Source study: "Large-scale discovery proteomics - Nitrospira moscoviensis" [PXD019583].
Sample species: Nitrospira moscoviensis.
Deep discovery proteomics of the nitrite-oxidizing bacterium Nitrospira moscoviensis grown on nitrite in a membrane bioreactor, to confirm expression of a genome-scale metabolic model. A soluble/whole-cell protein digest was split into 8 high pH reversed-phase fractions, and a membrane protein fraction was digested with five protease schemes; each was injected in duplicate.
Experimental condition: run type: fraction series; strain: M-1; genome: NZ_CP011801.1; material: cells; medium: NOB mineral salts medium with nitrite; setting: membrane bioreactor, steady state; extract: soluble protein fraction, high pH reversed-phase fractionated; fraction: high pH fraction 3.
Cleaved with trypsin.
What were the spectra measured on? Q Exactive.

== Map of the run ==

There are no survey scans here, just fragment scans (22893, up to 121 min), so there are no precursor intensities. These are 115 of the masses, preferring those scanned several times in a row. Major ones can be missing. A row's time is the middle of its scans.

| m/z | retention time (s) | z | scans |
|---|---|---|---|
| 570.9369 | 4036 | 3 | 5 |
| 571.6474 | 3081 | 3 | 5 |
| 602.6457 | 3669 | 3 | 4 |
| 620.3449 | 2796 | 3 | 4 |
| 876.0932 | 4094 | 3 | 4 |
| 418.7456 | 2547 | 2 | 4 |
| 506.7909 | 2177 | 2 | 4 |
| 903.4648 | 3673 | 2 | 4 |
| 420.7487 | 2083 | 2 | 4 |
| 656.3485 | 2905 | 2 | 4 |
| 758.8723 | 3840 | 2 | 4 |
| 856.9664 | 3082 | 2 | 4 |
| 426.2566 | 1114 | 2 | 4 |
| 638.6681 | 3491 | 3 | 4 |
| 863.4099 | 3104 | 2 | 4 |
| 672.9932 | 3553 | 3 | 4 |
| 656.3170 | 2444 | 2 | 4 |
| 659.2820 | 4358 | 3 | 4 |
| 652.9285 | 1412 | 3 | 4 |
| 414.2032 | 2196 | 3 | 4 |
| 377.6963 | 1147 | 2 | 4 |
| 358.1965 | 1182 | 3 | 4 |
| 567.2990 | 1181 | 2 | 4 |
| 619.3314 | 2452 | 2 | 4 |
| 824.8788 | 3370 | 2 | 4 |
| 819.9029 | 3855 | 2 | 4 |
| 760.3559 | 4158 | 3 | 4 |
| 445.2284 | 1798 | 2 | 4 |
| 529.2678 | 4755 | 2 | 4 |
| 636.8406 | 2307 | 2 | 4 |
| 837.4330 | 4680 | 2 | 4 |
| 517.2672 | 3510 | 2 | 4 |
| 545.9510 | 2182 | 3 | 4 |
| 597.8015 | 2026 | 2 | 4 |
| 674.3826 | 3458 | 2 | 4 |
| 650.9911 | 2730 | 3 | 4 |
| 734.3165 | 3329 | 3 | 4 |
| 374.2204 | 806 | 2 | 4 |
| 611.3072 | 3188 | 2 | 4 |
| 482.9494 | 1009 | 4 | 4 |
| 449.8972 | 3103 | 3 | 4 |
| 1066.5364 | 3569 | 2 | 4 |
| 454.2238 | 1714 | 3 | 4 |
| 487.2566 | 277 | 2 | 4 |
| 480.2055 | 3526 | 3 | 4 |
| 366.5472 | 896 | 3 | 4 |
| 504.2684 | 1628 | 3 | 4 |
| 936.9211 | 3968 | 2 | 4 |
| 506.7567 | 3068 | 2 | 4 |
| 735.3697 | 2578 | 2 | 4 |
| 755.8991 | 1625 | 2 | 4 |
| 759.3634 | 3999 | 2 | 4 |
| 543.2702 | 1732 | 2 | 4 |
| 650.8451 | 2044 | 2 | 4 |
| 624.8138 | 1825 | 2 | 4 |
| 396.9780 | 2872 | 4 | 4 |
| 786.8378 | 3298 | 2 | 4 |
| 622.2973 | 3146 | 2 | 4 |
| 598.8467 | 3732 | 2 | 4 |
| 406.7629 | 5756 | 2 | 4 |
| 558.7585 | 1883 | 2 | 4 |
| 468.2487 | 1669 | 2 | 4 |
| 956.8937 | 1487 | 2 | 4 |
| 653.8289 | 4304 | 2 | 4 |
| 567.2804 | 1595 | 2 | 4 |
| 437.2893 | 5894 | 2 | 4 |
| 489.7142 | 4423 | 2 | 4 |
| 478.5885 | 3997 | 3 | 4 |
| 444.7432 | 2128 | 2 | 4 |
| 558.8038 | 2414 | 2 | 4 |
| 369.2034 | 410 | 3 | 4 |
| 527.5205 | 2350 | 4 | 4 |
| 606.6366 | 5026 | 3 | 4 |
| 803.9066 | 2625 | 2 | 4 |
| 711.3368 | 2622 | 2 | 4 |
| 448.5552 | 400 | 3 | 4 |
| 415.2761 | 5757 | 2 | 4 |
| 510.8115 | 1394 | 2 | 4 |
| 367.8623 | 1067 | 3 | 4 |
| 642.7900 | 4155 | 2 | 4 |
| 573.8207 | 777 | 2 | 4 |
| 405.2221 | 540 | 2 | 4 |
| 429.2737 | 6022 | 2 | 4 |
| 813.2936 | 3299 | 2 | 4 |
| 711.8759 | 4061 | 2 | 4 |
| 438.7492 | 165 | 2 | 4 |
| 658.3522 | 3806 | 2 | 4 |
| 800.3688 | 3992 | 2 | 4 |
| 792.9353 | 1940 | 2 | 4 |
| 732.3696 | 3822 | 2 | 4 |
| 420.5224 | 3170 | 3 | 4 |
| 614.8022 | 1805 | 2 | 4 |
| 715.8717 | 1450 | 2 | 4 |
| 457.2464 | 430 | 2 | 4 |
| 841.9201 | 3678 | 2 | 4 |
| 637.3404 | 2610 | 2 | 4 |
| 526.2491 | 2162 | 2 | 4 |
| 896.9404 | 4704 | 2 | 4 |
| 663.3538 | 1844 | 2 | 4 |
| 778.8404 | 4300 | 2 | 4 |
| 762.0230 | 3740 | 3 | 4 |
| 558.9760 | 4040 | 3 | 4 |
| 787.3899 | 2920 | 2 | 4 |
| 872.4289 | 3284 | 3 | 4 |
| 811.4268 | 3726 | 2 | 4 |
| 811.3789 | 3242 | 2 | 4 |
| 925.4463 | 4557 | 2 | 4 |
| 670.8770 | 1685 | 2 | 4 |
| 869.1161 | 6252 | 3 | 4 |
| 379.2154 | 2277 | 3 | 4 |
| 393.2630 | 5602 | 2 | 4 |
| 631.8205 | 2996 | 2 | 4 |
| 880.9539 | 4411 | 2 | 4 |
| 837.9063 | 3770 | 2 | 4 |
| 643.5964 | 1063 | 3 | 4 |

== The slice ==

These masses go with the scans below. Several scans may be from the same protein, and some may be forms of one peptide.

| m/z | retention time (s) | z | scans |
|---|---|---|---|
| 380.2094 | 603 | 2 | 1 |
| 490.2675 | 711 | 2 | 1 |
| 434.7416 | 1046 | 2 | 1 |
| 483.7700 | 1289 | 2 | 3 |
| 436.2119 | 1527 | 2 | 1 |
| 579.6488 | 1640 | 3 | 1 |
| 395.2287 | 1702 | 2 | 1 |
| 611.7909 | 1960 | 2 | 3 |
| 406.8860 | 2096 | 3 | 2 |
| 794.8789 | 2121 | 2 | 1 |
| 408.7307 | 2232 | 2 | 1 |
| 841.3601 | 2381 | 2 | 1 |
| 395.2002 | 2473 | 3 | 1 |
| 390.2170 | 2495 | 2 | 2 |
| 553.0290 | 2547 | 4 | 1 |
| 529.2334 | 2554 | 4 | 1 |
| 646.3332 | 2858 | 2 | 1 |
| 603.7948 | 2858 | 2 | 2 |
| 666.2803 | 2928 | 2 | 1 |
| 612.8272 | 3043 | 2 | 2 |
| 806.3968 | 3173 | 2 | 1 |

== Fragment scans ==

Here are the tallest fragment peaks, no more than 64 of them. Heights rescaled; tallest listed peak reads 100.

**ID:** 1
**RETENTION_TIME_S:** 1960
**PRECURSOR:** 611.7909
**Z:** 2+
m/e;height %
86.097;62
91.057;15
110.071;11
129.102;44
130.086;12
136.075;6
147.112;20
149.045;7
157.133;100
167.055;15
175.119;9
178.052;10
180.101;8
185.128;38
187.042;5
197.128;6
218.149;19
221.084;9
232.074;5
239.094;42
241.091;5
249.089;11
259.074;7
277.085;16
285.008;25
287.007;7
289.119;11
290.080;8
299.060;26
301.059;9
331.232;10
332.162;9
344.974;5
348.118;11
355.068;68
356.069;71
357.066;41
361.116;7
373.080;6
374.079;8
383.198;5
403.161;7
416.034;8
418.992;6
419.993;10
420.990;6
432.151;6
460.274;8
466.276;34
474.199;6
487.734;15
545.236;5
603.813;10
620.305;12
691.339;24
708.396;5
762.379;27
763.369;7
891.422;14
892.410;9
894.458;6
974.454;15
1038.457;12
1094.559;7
What it could be: {"AIM(ox)EAAC(cam)ELAK": "very strong"}
From: Pyruvate, phosphate dikinase (ppdK, A0A0K2GF53)
Fragment ions:
157.133  a2
86.097  immonium L/I
129.102  y1-H2O
185.128  b2
762.379  y7
691.339  y6
147.112  y1
218.149  y2
974.454  y9-CH4SO
891.422  y8
620.305  y5
1038.457  y9
130.086  y1-NH3
348.118  M(ox)EA internal
331.232  y3
332.162  b3
460.274  y4
361.116  AC(cam)E internal
403.161  C(cam)EL internal
432.151  EAAC(cam) internal
474.199  AC(cam)EL internal

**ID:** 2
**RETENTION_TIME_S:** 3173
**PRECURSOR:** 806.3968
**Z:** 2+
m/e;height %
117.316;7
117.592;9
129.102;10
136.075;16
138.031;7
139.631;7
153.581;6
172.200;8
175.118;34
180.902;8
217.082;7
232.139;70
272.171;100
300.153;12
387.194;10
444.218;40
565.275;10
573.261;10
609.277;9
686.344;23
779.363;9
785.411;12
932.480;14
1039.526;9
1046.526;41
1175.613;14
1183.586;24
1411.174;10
What it could be: {"DALQHNFVLEPDGR as its M+1 isotope": "very strong"}
From: mannose-1-phosphate guanylyltransferase (cpsB, A0A0K2GG84)
Fragment ions:
232.139  y2
1046.526  y9
444.218  y4
175.118  y1
1183.586  y10
686.344  y6
932.480  y8
300.153  b3
785.411  y7
573.261  y5
565.275  b5

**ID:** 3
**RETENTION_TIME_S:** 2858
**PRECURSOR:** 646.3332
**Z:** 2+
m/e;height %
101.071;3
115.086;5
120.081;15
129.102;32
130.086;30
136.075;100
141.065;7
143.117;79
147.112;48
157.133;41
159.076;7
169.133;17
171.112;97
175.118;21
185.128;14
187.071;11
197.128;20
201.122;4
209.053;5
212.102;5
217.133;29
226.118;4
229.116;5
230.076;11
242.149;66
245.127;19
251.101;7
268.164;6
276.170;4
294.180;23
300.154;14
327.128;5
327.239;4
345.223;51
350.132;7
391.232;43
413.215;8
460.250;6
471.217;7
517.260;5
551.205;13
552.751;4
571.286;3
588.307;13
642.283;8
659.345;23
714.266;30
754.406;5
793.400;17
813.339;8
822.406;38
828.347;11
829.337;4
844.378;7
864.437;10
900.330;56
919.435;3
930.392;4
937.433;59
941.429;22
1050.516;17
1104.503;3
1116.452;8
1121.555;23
What it could be: {"AVAIDYAQDGIR": "very strong"}
From: 3-oxoacyl-[acyl-carrier-protein] reductase FabG (fabG, A0A0K2G7G5)
Fragment ions:
136.075  immonium Y
171.112  b2
143.117  a2
242.149  b3
937.433  y8
345.223  y3
157.133  AI-CO internal
822.406  y7
1121.555  y10
659.345  y6
175.118  y1
1050.516  y9
185.128  AI internal
300.154  AID internal
588.307  y5
350.132  DYA internal
460.250  y4
229.116  ID internal
201.122  ID-CO internal
101.071  immonium Q
571.286  y5-NH3

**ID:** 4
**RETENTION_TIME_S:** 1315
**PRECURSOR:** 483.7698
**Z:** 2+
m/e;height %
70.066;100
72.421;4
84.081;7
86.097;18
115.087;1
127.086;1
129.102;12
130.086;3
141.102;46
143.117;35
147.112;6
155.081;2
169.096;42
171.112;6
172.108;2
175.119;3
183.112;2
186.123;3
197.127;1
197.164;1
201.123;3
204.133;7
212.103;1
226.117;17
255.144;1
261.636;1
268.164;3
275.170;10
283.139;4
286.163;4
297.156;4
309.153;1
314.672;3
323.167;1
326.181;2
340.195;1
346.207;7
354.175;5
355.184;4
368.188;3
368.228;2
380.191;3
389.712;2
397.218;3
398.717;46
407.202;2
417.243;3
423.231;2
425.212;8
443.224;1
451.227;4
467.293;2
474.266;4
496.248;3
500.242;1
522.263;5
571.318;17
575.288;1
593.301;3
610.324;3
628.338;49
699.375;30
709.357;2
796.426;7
What it could be: {"GLPAGPGAAAGK": "very strong"}
From: Pyruvate, phosphate dikinase (ppdK, A0A0K2GF53)
Fragment ions:
70.066  immonium P
628.338  y8
398.717  y10^2
141.102  PA-CO internal
169.096  PA internal
143.117  a2
699.375  y9
86.097  immonium L/I
226.117  PAG internal
571.318  y7
129.102  y1-H2O
275.170  y3
425.212  PGAAAG internal
346.207  y4
796.426  y10
204.133  y2
84.081  immonium K-NH3
171.112  b2
147.112  y1
283.139  AGPG internal
286.163  y7^2
474.266  y6
297.156  PGAA internal
451.227  PAGPGA internal
268.164  b3
130.086  y1-NH3
368.188  PGAAA internal
186.123  y2-H2O
417.243  y5
380.191  PAGPG internal
314.672  y8^2
155.081  GP internal
127.086  GP-CO internal
212.103  GPG internal
323.167  PAGP internal

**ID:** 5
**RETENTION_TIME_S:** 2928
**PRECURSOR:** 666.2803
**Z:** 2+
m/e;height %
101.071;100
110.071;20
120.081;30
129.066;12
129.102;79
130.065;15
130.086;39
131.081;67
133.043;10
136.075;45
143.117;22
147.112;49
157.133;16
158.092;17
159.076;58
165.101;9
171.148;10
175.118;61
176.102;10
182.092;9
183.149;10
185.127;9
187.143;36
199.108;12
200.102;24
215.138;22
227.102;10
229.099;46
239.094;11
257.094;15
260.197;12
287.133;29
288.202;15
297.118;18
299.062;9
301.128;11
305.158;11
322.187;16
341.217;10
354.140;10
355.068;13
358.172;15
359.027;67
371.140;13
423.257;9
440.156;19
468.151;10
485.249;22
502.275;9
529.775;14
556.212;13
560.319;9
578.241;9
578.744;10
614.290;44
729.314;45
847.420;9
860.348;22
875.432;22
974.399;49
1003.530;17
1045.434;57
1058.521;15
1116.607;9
What it could be: {"SAQANMDEYFR": "strong"}
From: NFACT RNA-binding domain-containing protein (NITMOv2_3667, A0A0K2GGU2)
Fragment ions:
101.071  immonium Q
131.081  a2
175.118  y1
159.076  b2
1045.434  y8
974.399  y7
136.075  immonium Y
729.314  y5
614.290  y4
120.081  immonium F
287.133  b3
485.249  y3
860.348  y6
158.092  y1-NH3
322.187  y2
358.172  b4
305.158  y2-NH3
578.744  y9-NH3^2
578.241  y9-H2O^2

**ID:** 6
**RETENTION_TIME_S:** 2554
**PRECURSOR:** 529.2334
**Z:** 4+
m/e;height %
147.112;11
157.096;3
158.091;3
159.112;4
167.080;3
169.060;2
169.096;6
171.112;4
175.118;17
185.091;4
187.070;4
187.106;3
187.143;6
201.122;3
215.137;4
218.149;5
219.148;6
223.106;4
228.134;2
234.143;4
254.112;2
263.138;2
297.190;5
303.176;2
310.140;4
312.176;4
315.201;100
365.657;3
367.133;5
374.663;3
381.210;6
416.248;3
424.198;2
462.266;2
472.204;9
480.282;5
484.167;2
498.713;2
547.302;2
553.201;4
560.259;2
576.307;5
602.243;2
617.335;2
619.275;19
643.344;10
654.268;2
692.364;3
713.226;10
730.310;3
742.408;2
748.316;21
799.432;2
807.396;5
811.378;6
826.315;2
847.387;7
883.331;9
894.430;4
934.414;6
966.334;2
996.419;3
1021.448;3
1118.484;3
What it could be: {"LGIC(cam)GEHGGDPSSVEFC(cam)HR": "very strong"}
From: Pyruvate, phosphate dikinase (ppdK, A0A0K2GF53)
Fragment ions:
748.316  y5
619.275  y4
175.118  y1
472.204  y3
847.387  y6
934.414  y7
367.133  HGGD internal
312.176  y2
171.112  b2
310.140  y4^2
730.310  y5-H2O
365.657  y5-H2O^2
1021.448  y8
158.091  y1-NH3
996.419  b10
374.663  y5^2
498.713  b10^2
602.243  y4-NH3
424.198  y6^2

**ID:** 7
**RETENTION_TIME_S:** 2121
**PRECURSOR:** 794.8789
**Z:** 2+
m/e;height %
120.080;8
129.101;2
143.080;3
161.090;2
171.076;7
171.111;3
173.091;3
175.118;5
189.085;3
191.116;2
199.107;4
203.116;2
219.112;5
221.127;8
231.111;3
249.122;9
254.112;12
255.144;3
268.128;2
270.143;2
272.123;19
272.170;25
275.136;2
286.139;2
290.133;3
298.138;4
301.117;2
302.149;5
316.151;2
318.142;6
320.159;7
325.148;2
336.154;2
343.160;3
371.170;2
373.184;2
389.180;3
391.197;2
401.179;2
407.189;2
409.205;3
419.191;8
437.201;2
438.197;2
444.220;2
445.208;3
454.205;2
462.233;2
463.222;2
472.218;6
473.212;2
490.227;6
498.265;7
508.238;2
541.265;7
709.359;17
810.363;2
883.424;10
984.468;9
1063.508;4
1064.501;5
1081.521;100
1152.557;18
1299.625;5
What it could be: {"TSTFAPTSSPNPEPR": "very strong"}
From: mannose-1-phosphate guanylyltransferase (cpsB, A0A0K2GG84)
Fragment ions:
1081.521  y10
272.170  y2
272.123  b3-H2O
1152.557  y11
709.359  y6
883.424  y8
249.122  TF internal
984.468  y9
120.080  immonium F
221.127  TF-CO internal
419.191  b4-H2O
541.265  y10^2
320.159  TFA internal
171.076  b2-H2O
498.265  y4
490.227  b5-H2O
318.142  STF-H2O internal
302.149  TFA-H2O internal
1299.625  y12
1064.501  y10-NH3
219.112  FA internal
175.118  y1
199.107  PT internal
1063.508  y10-H2O
189.085  b2
231.111  TF-H2O internal
290.133  b3
171.111  PT-CO internal
409.205  a4
255.144  y2-NH3
191.116  FA-CO internal
407.189  STFA internal
161.090  a2
508.238  b5
336.154  STF internal
438.197  PNPE internal
270.143  APT internal
268.128  PTS-H2O internal
437.201  b4
286.139  PTS internal

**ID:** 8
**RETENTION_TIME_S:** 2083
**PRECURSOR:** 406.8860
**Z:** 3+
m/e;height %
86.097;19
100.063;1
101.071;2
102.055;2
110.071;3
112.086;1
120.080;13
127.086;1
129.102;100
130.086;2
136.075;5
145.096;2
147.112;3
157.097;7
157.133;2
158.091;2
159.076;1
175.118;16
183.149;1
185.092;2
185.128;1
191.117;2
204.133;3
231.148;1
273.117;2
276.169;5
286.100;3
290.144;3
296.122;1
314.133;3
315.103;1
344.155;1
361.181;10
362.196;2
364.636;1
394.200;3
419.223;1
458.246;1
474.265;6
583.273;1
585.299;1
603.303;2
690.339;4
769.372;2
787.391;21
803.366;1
What it could be: {"GVFKPSELADR": "very strong"}
From: Methylthioribose-1-phosphate isomerase (mtnA, A0A0K2GCA0)
Fragment ions:
129.102  a2
787.391  y7
86.097  immonium L/I
175.118  y1
120.080  immonium F
361.181  y3
157.097  b2
474.265  y4
276.169  a3
690.339  y6
394.200  y7^2
314.133  PSE internal
290.144  y2
158.091  y1-NH3
603.303  y5
273.117  y2-NH3
102.055  immonium E
157.133  LA-CO internal
185.092  PS internal
185.128  LA internal
458.246  y8^2
296.122  PSE-H2O internal
344.155  y3-NH3
112.086  immonium R-NH3
585.299  y5-H2O

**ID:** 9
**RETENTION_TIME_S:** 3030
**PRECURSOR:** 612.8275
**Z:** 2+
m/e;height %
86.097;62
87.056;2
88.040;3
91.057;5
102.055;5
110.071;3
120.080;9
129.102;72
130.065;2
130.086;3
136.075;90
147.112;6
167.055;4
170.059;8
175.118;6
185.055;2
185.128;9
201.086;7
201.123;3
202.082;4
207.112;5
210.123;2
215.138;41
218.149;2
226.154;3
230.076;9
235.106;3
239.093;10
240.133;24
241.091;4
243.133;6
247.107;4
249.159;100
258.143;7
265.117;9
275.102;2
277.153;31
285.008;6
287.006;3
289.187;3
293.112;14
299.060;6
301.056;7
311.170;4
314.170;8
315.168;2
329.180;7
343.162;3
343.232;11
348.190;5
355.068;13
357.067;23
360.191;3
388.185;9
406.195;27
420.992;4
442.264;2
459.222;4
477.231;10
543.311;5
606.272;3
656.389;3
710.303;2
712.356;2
What it could be: {"YIEYIAEKPV": "very strong"}
From: Uncharacterized protein (NITMOv2_0320, A0A0K2G727)
Fragment ions:
249.159  a2
136.075  immonium Y
86.097  immonium L/I
215.138  y2
277.153  b2
406.195  b3
240.133  EK-H2O internal
293.112  EY internal
343.232  y3
477.231  EYIA internal
388.185  b3-H2O
185.128  IA internal
265.117  EY-CO internal
314.170  IAE internal
201.086  AE internal
329.180  AEK internal
258.143  EK internal
243.133  IE internal
543.311  y5
348.190  YIA internal
102.055  immonium E
311.170  AEK-H2O internal
656.389  y6
226.154  KP internal
275.102  EY-H2O internal
442.264  IAEK internal

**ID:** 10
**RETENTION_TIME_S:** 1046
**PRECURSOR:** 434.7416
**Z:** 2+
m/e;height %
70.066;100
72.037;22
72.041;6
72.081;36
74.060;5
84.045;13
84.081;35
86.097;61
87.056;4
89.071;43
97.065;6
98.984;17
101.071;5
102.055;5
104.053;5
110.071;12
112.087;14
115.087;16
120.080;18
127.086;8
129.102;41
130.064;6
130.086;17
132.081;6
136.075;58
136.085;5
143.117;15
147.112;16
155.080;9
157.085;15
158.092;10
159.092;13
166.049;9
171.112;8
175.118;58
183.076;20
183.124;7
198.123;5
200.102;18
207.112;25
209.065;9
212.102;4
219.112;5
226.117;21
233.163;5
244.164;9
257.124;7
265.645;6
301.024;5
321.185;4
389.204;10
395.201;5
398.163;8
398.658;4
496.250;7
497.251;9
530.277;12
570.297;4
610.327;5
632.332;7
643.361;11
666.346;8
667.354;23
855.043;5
What it could be: {"PQIHFAR": "moderate"}
From: Phage holin family protein (NITMOv2_0570, A0A0K2G7R1), if the peptide is right
Fragment ions:
70.066  immonium P
86.097  immonium L/I
175.118  y1
226.117  b2
120.080  immonium F
112.087  immonium R-NH3
84.045  immonium Q-NH3
530.277  y4
110.071  immonium H
643.361  y5
158.092  y1-NH3
265.645  y4^2
198.123  a2
101.071  immonium Q
321.185  b3-H2O

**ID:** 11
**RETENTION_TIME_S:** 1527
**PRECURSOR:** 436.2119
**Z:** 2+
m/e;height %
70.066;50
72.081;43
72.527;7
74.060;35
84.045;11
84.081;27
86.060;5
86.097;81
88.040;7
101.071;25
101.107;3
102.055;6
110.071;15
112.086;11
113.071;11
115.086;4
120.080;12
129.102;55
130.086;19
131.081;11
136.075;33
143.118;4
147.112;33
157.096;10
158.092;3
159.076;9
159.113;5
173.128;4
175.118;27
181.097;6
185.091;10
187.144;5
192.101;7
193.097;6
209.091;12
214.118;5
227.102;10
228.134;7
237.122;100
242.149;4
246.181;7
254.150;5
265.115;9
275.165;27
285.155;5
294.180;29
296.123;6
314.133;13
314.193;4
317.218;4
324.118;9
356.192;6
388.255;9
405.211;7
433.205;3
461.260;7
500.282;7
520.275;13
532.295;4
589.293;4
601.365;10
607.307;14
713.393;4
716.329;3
What it could be: {"TYSPEFK": "strong"}
From: Phytoene synthase (crtB, A0A0K2GA75)
Fragment ions:
237.122  a2
129.102  y1-H2O
70.066  immonium P
74.060  a1
147.112  y1
136.075  immonium Y
294.180  y2
84.081  immonium K-NH3
130.086  y1-NH3
607.307  y5
314.133  SPE internal
520.275  y4
120.080  immonium F
84.045  immonium E-H2O
265.115  b2
405.211  y3-H2O
102.055  immonium E
296.123  SPE-H2O internal
589.293  y5-H2O
101.107  immonium K

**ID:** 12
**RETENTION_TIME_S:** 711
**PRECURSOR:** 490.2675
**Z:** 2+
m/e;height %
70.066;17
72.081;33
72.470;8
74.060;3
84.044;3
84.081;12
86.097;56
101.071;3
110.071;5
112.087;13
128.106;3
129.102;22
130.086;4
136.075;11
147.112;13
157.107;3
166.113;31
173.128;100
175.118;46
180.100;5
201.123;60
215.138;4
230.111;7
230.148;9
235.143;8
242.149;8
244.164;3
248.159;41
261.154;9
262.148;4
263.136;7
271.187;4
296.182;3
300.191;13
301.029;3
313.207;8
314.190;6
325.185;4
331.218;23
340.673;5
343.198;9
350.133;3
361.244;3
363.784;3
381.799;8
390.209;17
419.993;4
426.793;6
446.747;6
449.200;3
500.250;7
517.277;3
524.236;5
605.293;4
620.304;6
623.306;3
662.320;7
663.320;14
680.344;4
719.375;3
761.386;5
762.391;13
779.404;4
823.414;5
What it could be: {"SIVYADRR": "very strong"}
From: mannose-1-phosphate guanylyltransferase (cpsB, A0A0K2GG84)
Fragment ions:
173.128  a2
201.123  b2
86.097  immonium L/I
175.118  y1
72.081  immonium V
331.218  y2
390.209  y6^2
663.320  y5-NH3
300.191  b3
762.391  y6-NH3
112.087  immonium R-NH3
136.075  immonium Y
313.207  y2-H2O
235.143  VY-CO internal
500.250  y4-NH3
263.136  VY internal
662.320  y5-H2O
446.747  y7^2
314.190  y2-NH3
340.673  y5^2
761.386  y6-H2O
779.404  y6
680.344  y5
157.107  y1-H2O
350.133  YAD internal
449.200  VYAD internal
517.277  y4

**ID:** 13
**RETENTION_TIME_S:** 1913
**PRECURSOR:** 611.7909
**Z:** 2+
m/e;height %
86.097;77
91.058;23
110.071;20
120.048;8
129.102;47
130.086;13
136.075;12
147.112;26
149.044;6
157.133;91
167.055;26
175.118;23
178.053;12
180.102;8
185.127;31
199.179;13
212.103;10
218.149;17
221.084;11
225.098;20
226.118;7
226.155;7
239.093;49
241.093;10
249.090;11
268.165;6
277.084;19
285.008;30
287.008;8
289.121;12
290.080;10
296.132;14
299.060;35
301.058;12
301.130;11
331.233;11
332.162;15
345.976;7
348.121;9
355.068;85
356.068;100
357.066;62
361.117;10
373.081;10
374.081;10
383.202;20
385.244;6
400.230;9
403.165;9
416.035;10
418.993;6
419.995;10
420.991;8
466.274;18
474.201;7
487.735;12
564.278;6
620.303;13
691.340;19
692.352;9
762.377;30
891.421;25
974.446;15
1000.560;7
The same precursor as scan 1. Recurring here: that scan's b3, y1, y2, y3, y5, y6, y7 and y8.
What it could be: {"AIM(ox)EAAC(cam)ELAK": "very strong"}
From: Pyruvate, phosphate dikinase (ppdK, A0A0K2GF53)
Fragment ions:
157.133  a2
86.097  immonium L/I
129.102  y1-H2O
185.127  b2
762.377  y7
147.112  y1
891.421  y8
691.340  y6
218.149  y2
332.162  b3
620.303  y5
130.086  y1-NH3
331.233  y3
361.117  AC(cam)E internal
348.121  M(ox)EA internal
403.165  C(cam)EL internal
474.201  AC(cam)EL internal
268.165  b3-CH4SO

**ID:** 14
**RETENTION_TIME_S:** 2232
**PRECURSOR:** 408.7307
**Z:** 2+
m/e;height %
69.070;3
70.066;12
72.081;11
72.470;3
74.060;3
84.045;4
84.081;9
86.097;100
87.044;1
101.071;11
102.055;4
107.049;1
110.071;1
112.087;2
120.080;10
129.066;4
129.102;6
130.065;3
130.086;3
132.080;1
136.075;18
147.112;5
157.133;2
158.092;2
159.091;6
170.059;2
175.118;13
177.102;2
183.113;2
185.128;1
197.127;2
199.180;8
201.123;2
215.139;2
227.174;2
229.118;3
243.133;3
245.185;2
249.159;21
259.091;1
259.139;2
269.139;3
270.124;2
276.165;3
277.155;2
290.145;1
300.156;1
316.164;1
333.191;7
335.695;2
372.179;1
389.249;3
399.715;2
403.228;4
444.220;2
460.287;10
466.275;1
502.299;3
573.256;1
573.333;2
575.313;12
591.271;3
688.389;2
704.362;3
What it could be: {"GALDALTR": "very strong"}
From: 3-oxoacyl-[acyl-carrier-protein] reductase FabG (fabG, A0A0K2G7G5)
Fragment ions:
86.097  immonium L/I
175.118  y1
575.313  y5
101.071  a2
460.287  y4
129.066  b2
74.060  immonium T
229.118  LD internal
389.249  y3
276.165  y2
259.139  y2-NH3
335.695  y6-H2O^2
157.133  AL-CO internal
201.123  LD-CO internal
215.139  LT internal
112.087  immonium R-NH3
158.092  y1-NH3
197.127  LT-H2O internal
300.156  ALD internal
185.128  AL internal

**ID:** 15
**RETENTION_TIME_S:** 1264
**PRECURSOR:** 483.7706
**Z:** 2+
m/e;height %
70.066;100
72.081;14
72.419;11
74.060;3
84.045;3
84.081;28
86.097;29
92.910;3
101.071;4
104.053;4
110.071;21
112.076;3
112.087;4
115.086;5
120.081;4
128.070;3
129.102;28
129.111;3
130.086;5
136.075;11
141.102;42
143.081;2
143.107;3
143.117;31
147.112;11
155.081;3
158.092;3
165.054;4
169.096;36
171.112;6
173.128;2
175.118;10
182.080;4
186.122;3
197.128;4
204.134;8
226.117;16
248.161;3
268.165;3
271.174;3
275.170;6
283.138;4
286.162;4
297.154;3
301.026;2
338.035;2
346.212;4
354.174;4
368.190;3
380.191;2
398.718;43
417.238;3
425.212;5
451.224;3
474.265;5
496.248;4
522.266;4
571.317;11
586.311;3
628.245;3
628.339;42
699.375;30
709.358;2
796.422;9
Same precursor as scan 4. The peaks in common include scan 4's y3, y6, y7, y7^2, y8, y9, y10 and y10^2.
What it could be: {"GLPAGPGAAAGK": "very strong"}
From: Pyruvate, phosphate dikinase (ppdK, A0A0K2GF53)
Fragment ions:
70.066  immonium P
398.718  y10^2
628.339  y8
141.102  PA-CO internal
169.096  PA internal
143.117  a2
699.375  y9
86.097  immonium L/I
84.081  immonium K-NH3
129.102  y1-H2O
226.117  PAG internal
571.317  y7
147.112  y1
796.422  y10
204.134  y2
275.170  y3
171.112  b2
425.212  PGAAAG internal
130.086  y1-NH3
115.086  AA-CO internal
474.265  y6
283.138  AGPG internal
286.162  y7^2
268.165  b3
368.190  PGAAA internal
186.122  y2-H2O
155.081  GP internal
297.154  PGAA internal
380.191  PAGPG internal
143.081  AA internal

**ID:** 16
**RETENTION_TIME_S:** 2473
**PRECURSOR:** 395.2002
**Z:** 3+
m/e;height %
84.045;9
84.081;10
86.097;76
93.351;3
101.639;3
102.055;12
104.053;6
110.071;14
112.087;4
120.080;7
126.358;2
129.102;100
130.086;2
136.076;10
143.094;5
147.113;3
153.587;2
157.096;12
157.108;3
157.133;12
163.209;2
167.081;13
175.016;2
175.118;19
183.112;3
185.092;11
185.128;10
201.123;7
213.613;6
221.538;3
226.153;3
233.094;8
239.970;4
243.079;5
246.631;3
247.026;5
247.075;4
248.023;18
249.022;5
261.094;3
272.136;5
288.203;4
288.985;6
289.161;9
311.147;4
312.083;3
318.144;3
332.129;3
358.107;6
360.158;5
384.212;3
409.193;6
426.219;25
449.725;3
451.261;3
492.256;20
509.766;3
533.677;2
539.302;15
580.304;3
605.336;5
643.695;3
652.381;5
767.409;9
What it could be: {"GVEMDLLHNR": "very strong"}
From: Phytoene synthase (crtB, A0A0K2GA75)
Fragment ions:
129.102  a2
86.097  immonium L/I
426.219  y3
175.118  y1
539.302  y4
110.071  immonium H
102.055  immonium E
157.096  b2
289.161  y2
84.045  immonium E-H2O
767.409  y6
104.053  immonium M
213.613  y3^2
409.193  y3-NH3
360.158  VEM internal
652.381  y5
272.136  y2-NH3
112.087  immonium R-NH3
247.075  MD internal
449.725  y7^2
157.108  y1-H2O
384.212  y6^2

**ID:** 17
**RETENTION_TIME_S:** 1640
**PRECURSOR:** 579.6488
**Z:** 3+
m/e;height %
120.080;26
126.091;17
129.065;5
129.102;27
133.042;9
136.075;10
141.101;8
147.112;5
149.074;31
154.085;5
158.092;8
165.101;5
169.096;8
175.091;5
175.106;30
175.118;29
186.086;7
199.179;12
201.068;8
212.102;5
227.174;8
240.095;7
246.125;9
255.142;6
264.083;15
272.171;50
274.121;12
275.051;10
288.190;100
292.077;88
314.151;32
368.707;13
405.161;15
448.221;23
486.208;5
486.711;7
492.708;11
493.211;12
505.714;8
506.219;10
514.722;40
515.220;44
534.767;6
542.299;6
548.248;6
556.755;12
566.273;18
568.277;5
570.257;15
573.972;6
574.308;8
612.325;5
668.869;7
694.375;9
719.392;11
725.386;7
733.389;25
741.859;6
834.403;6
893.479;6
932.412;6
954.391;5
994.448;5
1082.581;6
What it could be: {"RTLTSERPAPNLEPR": "strong"}
From: mannose-1-phosphate guanylyltransferase (cpsB, A0A0K2GG84)
Fragment ions:
272.171  y2
175.118  y1
733.389  b13^2
158.092  y1-NH3
574.308  prec-NH3^3 13C
725.386  y6
668.869  b12^2
255.142  y2-NH3
893.479  y8
573.972  prec-NH3^3
612.325  b11^2

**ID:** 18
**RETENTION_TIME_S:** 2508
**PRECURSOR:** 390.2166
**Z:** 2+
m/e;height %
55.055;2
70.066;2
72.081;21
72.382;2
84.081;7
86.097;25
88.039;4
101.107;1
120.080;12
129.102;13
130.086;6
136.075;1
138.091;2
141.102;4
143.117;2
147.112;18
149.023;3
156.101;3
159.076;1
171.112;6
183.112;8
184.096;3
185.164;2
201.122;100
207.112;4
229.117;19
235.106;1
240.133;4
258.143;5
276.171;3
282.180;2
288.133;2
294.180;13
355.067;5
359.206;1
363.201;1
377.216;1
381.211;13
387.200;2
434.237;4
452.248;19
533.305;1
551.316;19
What it could be: {"DLVASFK": "very strong"}
From: Pyruvate, phosphate dikinase (ppdK, A0A0K2GF53)
Fragment ions:
201.122  a2
86.097  immonium L/I
72.081  immonium V
229.117  b2
452.248  y4
551.316  y5
147.112  y1
129.102  y1-H2O
381.211  y3
294.180  y2
120.080  immonium F
84.081  immonium K-NH3
171.112  VA internal
130.086  y1-NH3
258.143  VAS internal
88.039  a1
207.112  SF-CO internal
240.133  VAS-H2O internal
434.237  y4-H2O
276.171  y2-H2O
143.117  VA-CO internal
235.106  SF internal
533.305  y5-H2O
363.201  y3-H2O
101.107  immonium K
159.076  AS internal

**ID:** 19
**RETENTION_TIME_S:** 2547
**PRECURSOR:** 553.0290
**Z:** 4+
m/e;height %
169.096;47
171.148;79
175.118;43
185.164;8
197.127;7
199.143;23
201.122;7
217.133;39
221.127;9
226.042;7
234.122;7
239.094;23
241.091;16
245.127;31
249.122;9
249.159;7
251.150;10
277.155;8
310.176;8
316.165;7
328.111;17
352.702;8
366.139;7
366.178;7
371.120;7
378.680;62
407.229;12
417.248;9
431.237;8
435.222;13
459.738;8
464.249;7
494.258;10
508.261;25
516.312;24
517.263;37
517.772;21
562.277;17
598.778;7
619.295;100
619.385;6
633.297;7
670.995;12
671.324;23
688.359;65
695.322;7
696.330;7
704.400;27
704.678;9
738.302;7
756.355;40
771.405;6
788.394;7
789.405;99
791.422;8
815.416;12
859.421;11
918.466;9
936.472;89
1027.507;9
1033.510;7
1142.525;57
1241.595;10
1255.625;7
What it could be: {"VVLVREETSPDDIHGMNAAR": "strong"}
From: Pyruvate, phosphate dikinase (ppdK, A0A0K2GF53)
Fragment ions:
619.295  y6
171.148  a2
378.680  y7^2
175.118  y1
756.355  y7
199.143  b2
671.324  y18^3 13C
328.111  PDD internal
562.277  y5
435.222  y8^2
670.995  y18^3
815.416  b15-H2O^2
431.237  y4
633.297  y17^3
598.778  y11^2
366.178  DIH internal
Further peaks fit a co-eluting peptide: APFTGDVIER (2+, m/z 552.79): b2 169.096, b3 316.165, y3 417.248, y4 516.312, y6 688.359, y7 789.405, y8 936.472

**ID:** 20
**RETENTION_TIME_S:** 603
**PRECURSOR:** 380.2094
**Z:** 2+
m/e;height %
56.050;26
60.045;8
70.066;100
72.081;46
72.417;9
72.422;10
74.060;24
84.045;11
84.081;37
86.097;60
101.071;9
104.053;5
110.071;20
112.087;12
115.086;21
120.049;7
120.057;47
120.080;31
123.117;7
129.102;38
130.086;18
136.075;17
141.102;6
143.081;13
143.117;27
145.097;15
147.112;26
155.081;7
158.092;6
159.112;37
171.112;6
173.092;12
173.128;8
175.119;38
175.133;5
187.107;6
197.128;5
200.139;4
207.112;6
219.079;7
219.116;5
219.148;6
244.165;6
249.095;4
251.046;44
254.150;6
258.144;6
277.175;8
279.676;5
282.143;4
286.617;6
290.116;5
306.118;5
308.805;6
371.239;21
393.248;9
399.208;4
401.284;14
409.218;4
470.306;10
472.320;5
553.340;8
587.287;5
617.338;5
What it could be: {"AAM(ox)VPVR": "strong"}
From: mannose-1-phosphate guanylyltransferase (cpsB, A0A0K2GG84)
Fragment ions:
70.066  immonium P
72.081  immonium V
175.119  y1
115.086  a2
371.239  y3
143.081  b2
112.087  immonium R-NH3
470.306  y4
553.340  y5-CH4SO
158.092  y1-NH3
104.053  immonium M
290.116  b3
617.338  y5

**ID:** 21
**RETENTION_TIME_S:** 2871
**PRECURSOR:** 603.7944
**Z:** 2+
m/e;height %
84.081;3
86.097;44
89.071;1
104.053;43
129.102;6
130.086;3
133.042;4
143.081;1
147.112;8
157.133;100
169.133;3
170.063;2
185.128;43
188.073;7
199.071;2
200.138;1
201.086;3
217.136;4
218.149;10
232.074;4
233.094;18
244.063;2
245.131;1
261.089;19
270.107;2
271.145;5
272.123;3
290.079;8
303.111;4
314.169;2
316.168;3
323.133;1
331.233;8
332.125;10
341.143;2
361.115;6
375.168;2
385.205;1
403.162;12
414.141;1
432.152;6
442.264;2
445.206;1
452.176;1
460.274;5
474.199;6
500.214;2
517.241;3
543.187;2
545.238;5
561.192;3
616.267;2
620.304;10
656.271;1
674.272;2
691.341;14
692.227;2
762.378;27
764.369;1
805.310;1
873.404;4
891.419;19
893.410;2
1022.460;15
Relative to scan 1, this peptide measures about 15.99 Da lighter. Shared peaks include scan 1's y1, y2, y3, y4, y5, y6, y7 and y8. Moved by the same mass: scan 1's b3 to 316.168, y9 to 1022.460.
What it could be: {"AIMEAAC(cam)ELAK": "very strong"}
From: Pyruvate, phosphate dikinase (ppdK, A0A0K2GF53)
Fragment ions:
157.133  a2
86.097  immonium L/I
185.128  b2
104.053  immonium M
762.378  y7
261.089  ME internal
891.419  y8
233.094  ME-CO internal
1022.460  y9
691.341  y6
403.162  C(cam)EL internal
218.149  y2
620.304  y5
332.125  MEA internal
147.112  y1
331.233  y3
290.079  C(cam)E internal
361.115  AC(cam)E internal
432.152  EAAC(cam) internal
129.102  y1-H2O
474.199  AC(cam)EL internal
460.274  y4
133.042  immonium C(cam)
217.136  IM-CO internal
232.074  AC(cam) internal
873.404  y8-H2O
303.111  AAC(cam) internal
84.081  immonium K-NH3
130.086  y1-NH3
316.168  b3
272.123  EAA internal
201.086  EA internal
442.264  y4-H2O
314.169  ELA internal
445.206  b4
200.138  y2-H2O
245.131  IM internal
143.081  AA internal

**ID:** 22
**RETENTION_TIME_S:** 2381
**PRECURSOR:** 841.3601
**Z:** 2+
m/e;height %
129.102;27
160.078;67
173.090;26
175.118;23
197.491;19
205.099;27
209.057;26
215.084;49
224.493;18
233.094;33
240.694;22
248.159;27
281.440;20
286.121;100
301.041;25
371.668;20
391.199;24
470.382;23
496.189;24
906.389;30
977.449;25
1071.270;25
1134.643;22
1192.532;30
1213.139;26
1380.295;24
What it could be: {"MTAADSQAYC(cam)TAYTK": "strong"}
From: Phytoene synthase (crtB, A0A0K2GA75)
Fragment ions:
286.121  b3-H2O
215.084  b2-H2O
233.094  b2
906.389  y7
1192.532  y10
205.099  a2
248.159  y2
129.102  y1-H2O
173.090  TA internal
977.449  y8

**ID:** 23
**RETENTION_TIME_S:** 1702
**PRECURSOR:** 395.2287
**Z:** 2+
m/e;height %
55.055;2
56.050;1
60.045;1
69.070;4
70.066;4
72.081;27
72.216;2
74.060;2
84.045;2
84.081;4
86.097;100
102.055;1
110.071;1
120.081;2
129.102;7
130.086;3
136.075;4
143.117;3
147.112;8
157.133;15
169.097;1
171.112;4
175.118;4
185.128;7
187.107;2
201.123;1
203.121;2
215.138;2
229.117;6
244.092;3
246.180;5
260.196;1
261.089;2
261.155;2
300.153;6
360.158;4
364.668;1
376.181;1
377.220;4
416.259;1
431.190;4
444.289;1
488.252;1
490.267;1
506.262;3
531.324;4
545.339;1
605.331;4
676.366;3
What it could be: {"IAVEMVK": "very strong"}
From: Pyruvate, phosphate dikinase (ppdK, A0A0K2GF53)
Fragment ions:
86.097  immonium L/I
72.081  immonium V
157.133  a2
147.112  y1
185.128  b2
129.102  y1-H2O
300.153  AVE internal
229.117  VE internal
246.180  y2
84.081  immonium K-NH3
171.112  AV internal
360.158  VEM internal
377.220  y3
431.190  AVEM internal
605.331  y5
676.366  y6
143.117  AV-CO internal
130.086  y1-NH3
506.262  y4
84.045  immonium E-H2O
261.089  EM internal
201.123  VE-CO internal
102.055  immonium E
488.252  y4-H2O

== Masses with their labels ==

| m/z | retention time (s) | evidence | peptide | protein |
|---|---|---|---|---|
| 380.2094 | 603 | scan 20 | AAM(ox)VPVR | cpsB |
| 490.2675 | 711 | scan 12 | SIVYADRR | cpsB |
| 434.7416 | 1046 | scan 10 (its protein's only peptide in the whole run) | PQIHFAR (uncertain) | Phage holin family protein (A0A0K2G7R1), if the peptide is right (rests on one peptide) |
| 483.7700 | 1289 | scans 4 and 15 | GLPAGPGAAAGK | ppdK |
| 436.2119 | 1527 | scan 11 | TYSPEFK | crtB |
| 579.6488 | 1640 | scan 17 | RTLTSERPAPNLEPR | cpsB |
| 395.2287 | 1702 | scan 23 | IAVEMVK | ppdK |
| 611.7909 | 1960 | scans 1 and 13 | AIM(ox)EAAC(cam)ELAK | ppdK |
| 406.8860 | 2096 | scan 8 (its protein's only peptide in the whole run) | GVFKPSELADR | mtnA (rests on one peptide) |
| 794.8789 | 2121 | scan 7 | TSTFAPTSSPNPEPR | cpsB |
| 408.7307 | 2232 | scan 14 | GALDALTR | fabG |
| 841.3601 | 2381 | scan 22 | MTAADSQAYC(cam)TAYTK | crtB |
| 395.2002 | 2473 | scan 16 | GVEMDLLHNR | crtB |
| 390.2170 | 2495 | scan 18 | DLVASFK | ppdK |
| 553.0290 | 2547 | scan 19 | VVLVREETSPDDIHGMNAAR | ppdK |
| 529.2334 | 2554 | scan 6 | LGIC(cam)GEHGGDPSSVEFC(cam)HR | ppdK |
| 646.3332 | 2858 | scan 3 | AVAIDYAQDGIR | fabG |
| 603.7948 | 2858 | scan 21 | AIMEAAC(cam)ELAK | ppdK |
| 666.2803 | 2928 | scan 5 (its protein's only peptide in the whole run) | SAQANMDEYFR | NFACT RNA-binding domain-containing protein (A0A0K2GGU2) (rests on one peptide) |
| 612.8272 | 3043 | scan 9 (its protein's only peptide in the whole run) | YIEYIAEKPV | Uncharacterized protein (A0A0K2G727) (rests on one peptide) |
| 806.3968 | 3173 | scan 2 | DALQHNFVLEPDGR as its M+1 isotope | cpsB |

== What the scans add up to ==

- Scans 1, 4, 6, 13, 15, 18, 19, 21 and 23: 6 peptides of Pyruvate, phosphate dikinase (ppdK, A0A0K2GF53). These scans cover residues 183-189, 353-359, 399-410, 428-447, 709-719 and 853-871 of its 935 residues.
- Scans 2, 7, 12, 17 and 20: 5 peptides of mannose-1-phosphate guanylyltransferase (cpsB, A0A0K2GG84). These scans cover residues 13-42, 122-135, 313-319 and 356-363 of its 525 residues.
- Scans 3 and 14: 2 peptides of 3-oxoacyl-[acyl-carrier-protein] reductase FabG (fabG, A0A0K2G7G5). These scans cover residues 161-180 of its 251 residues.
- Scans 11, 16 and 22: 3 peptides of Phytoene synthase (crtB, A0A0K2GA75). These scans cover residues 1-15, 106-115 and 198-204 of its 286 residues.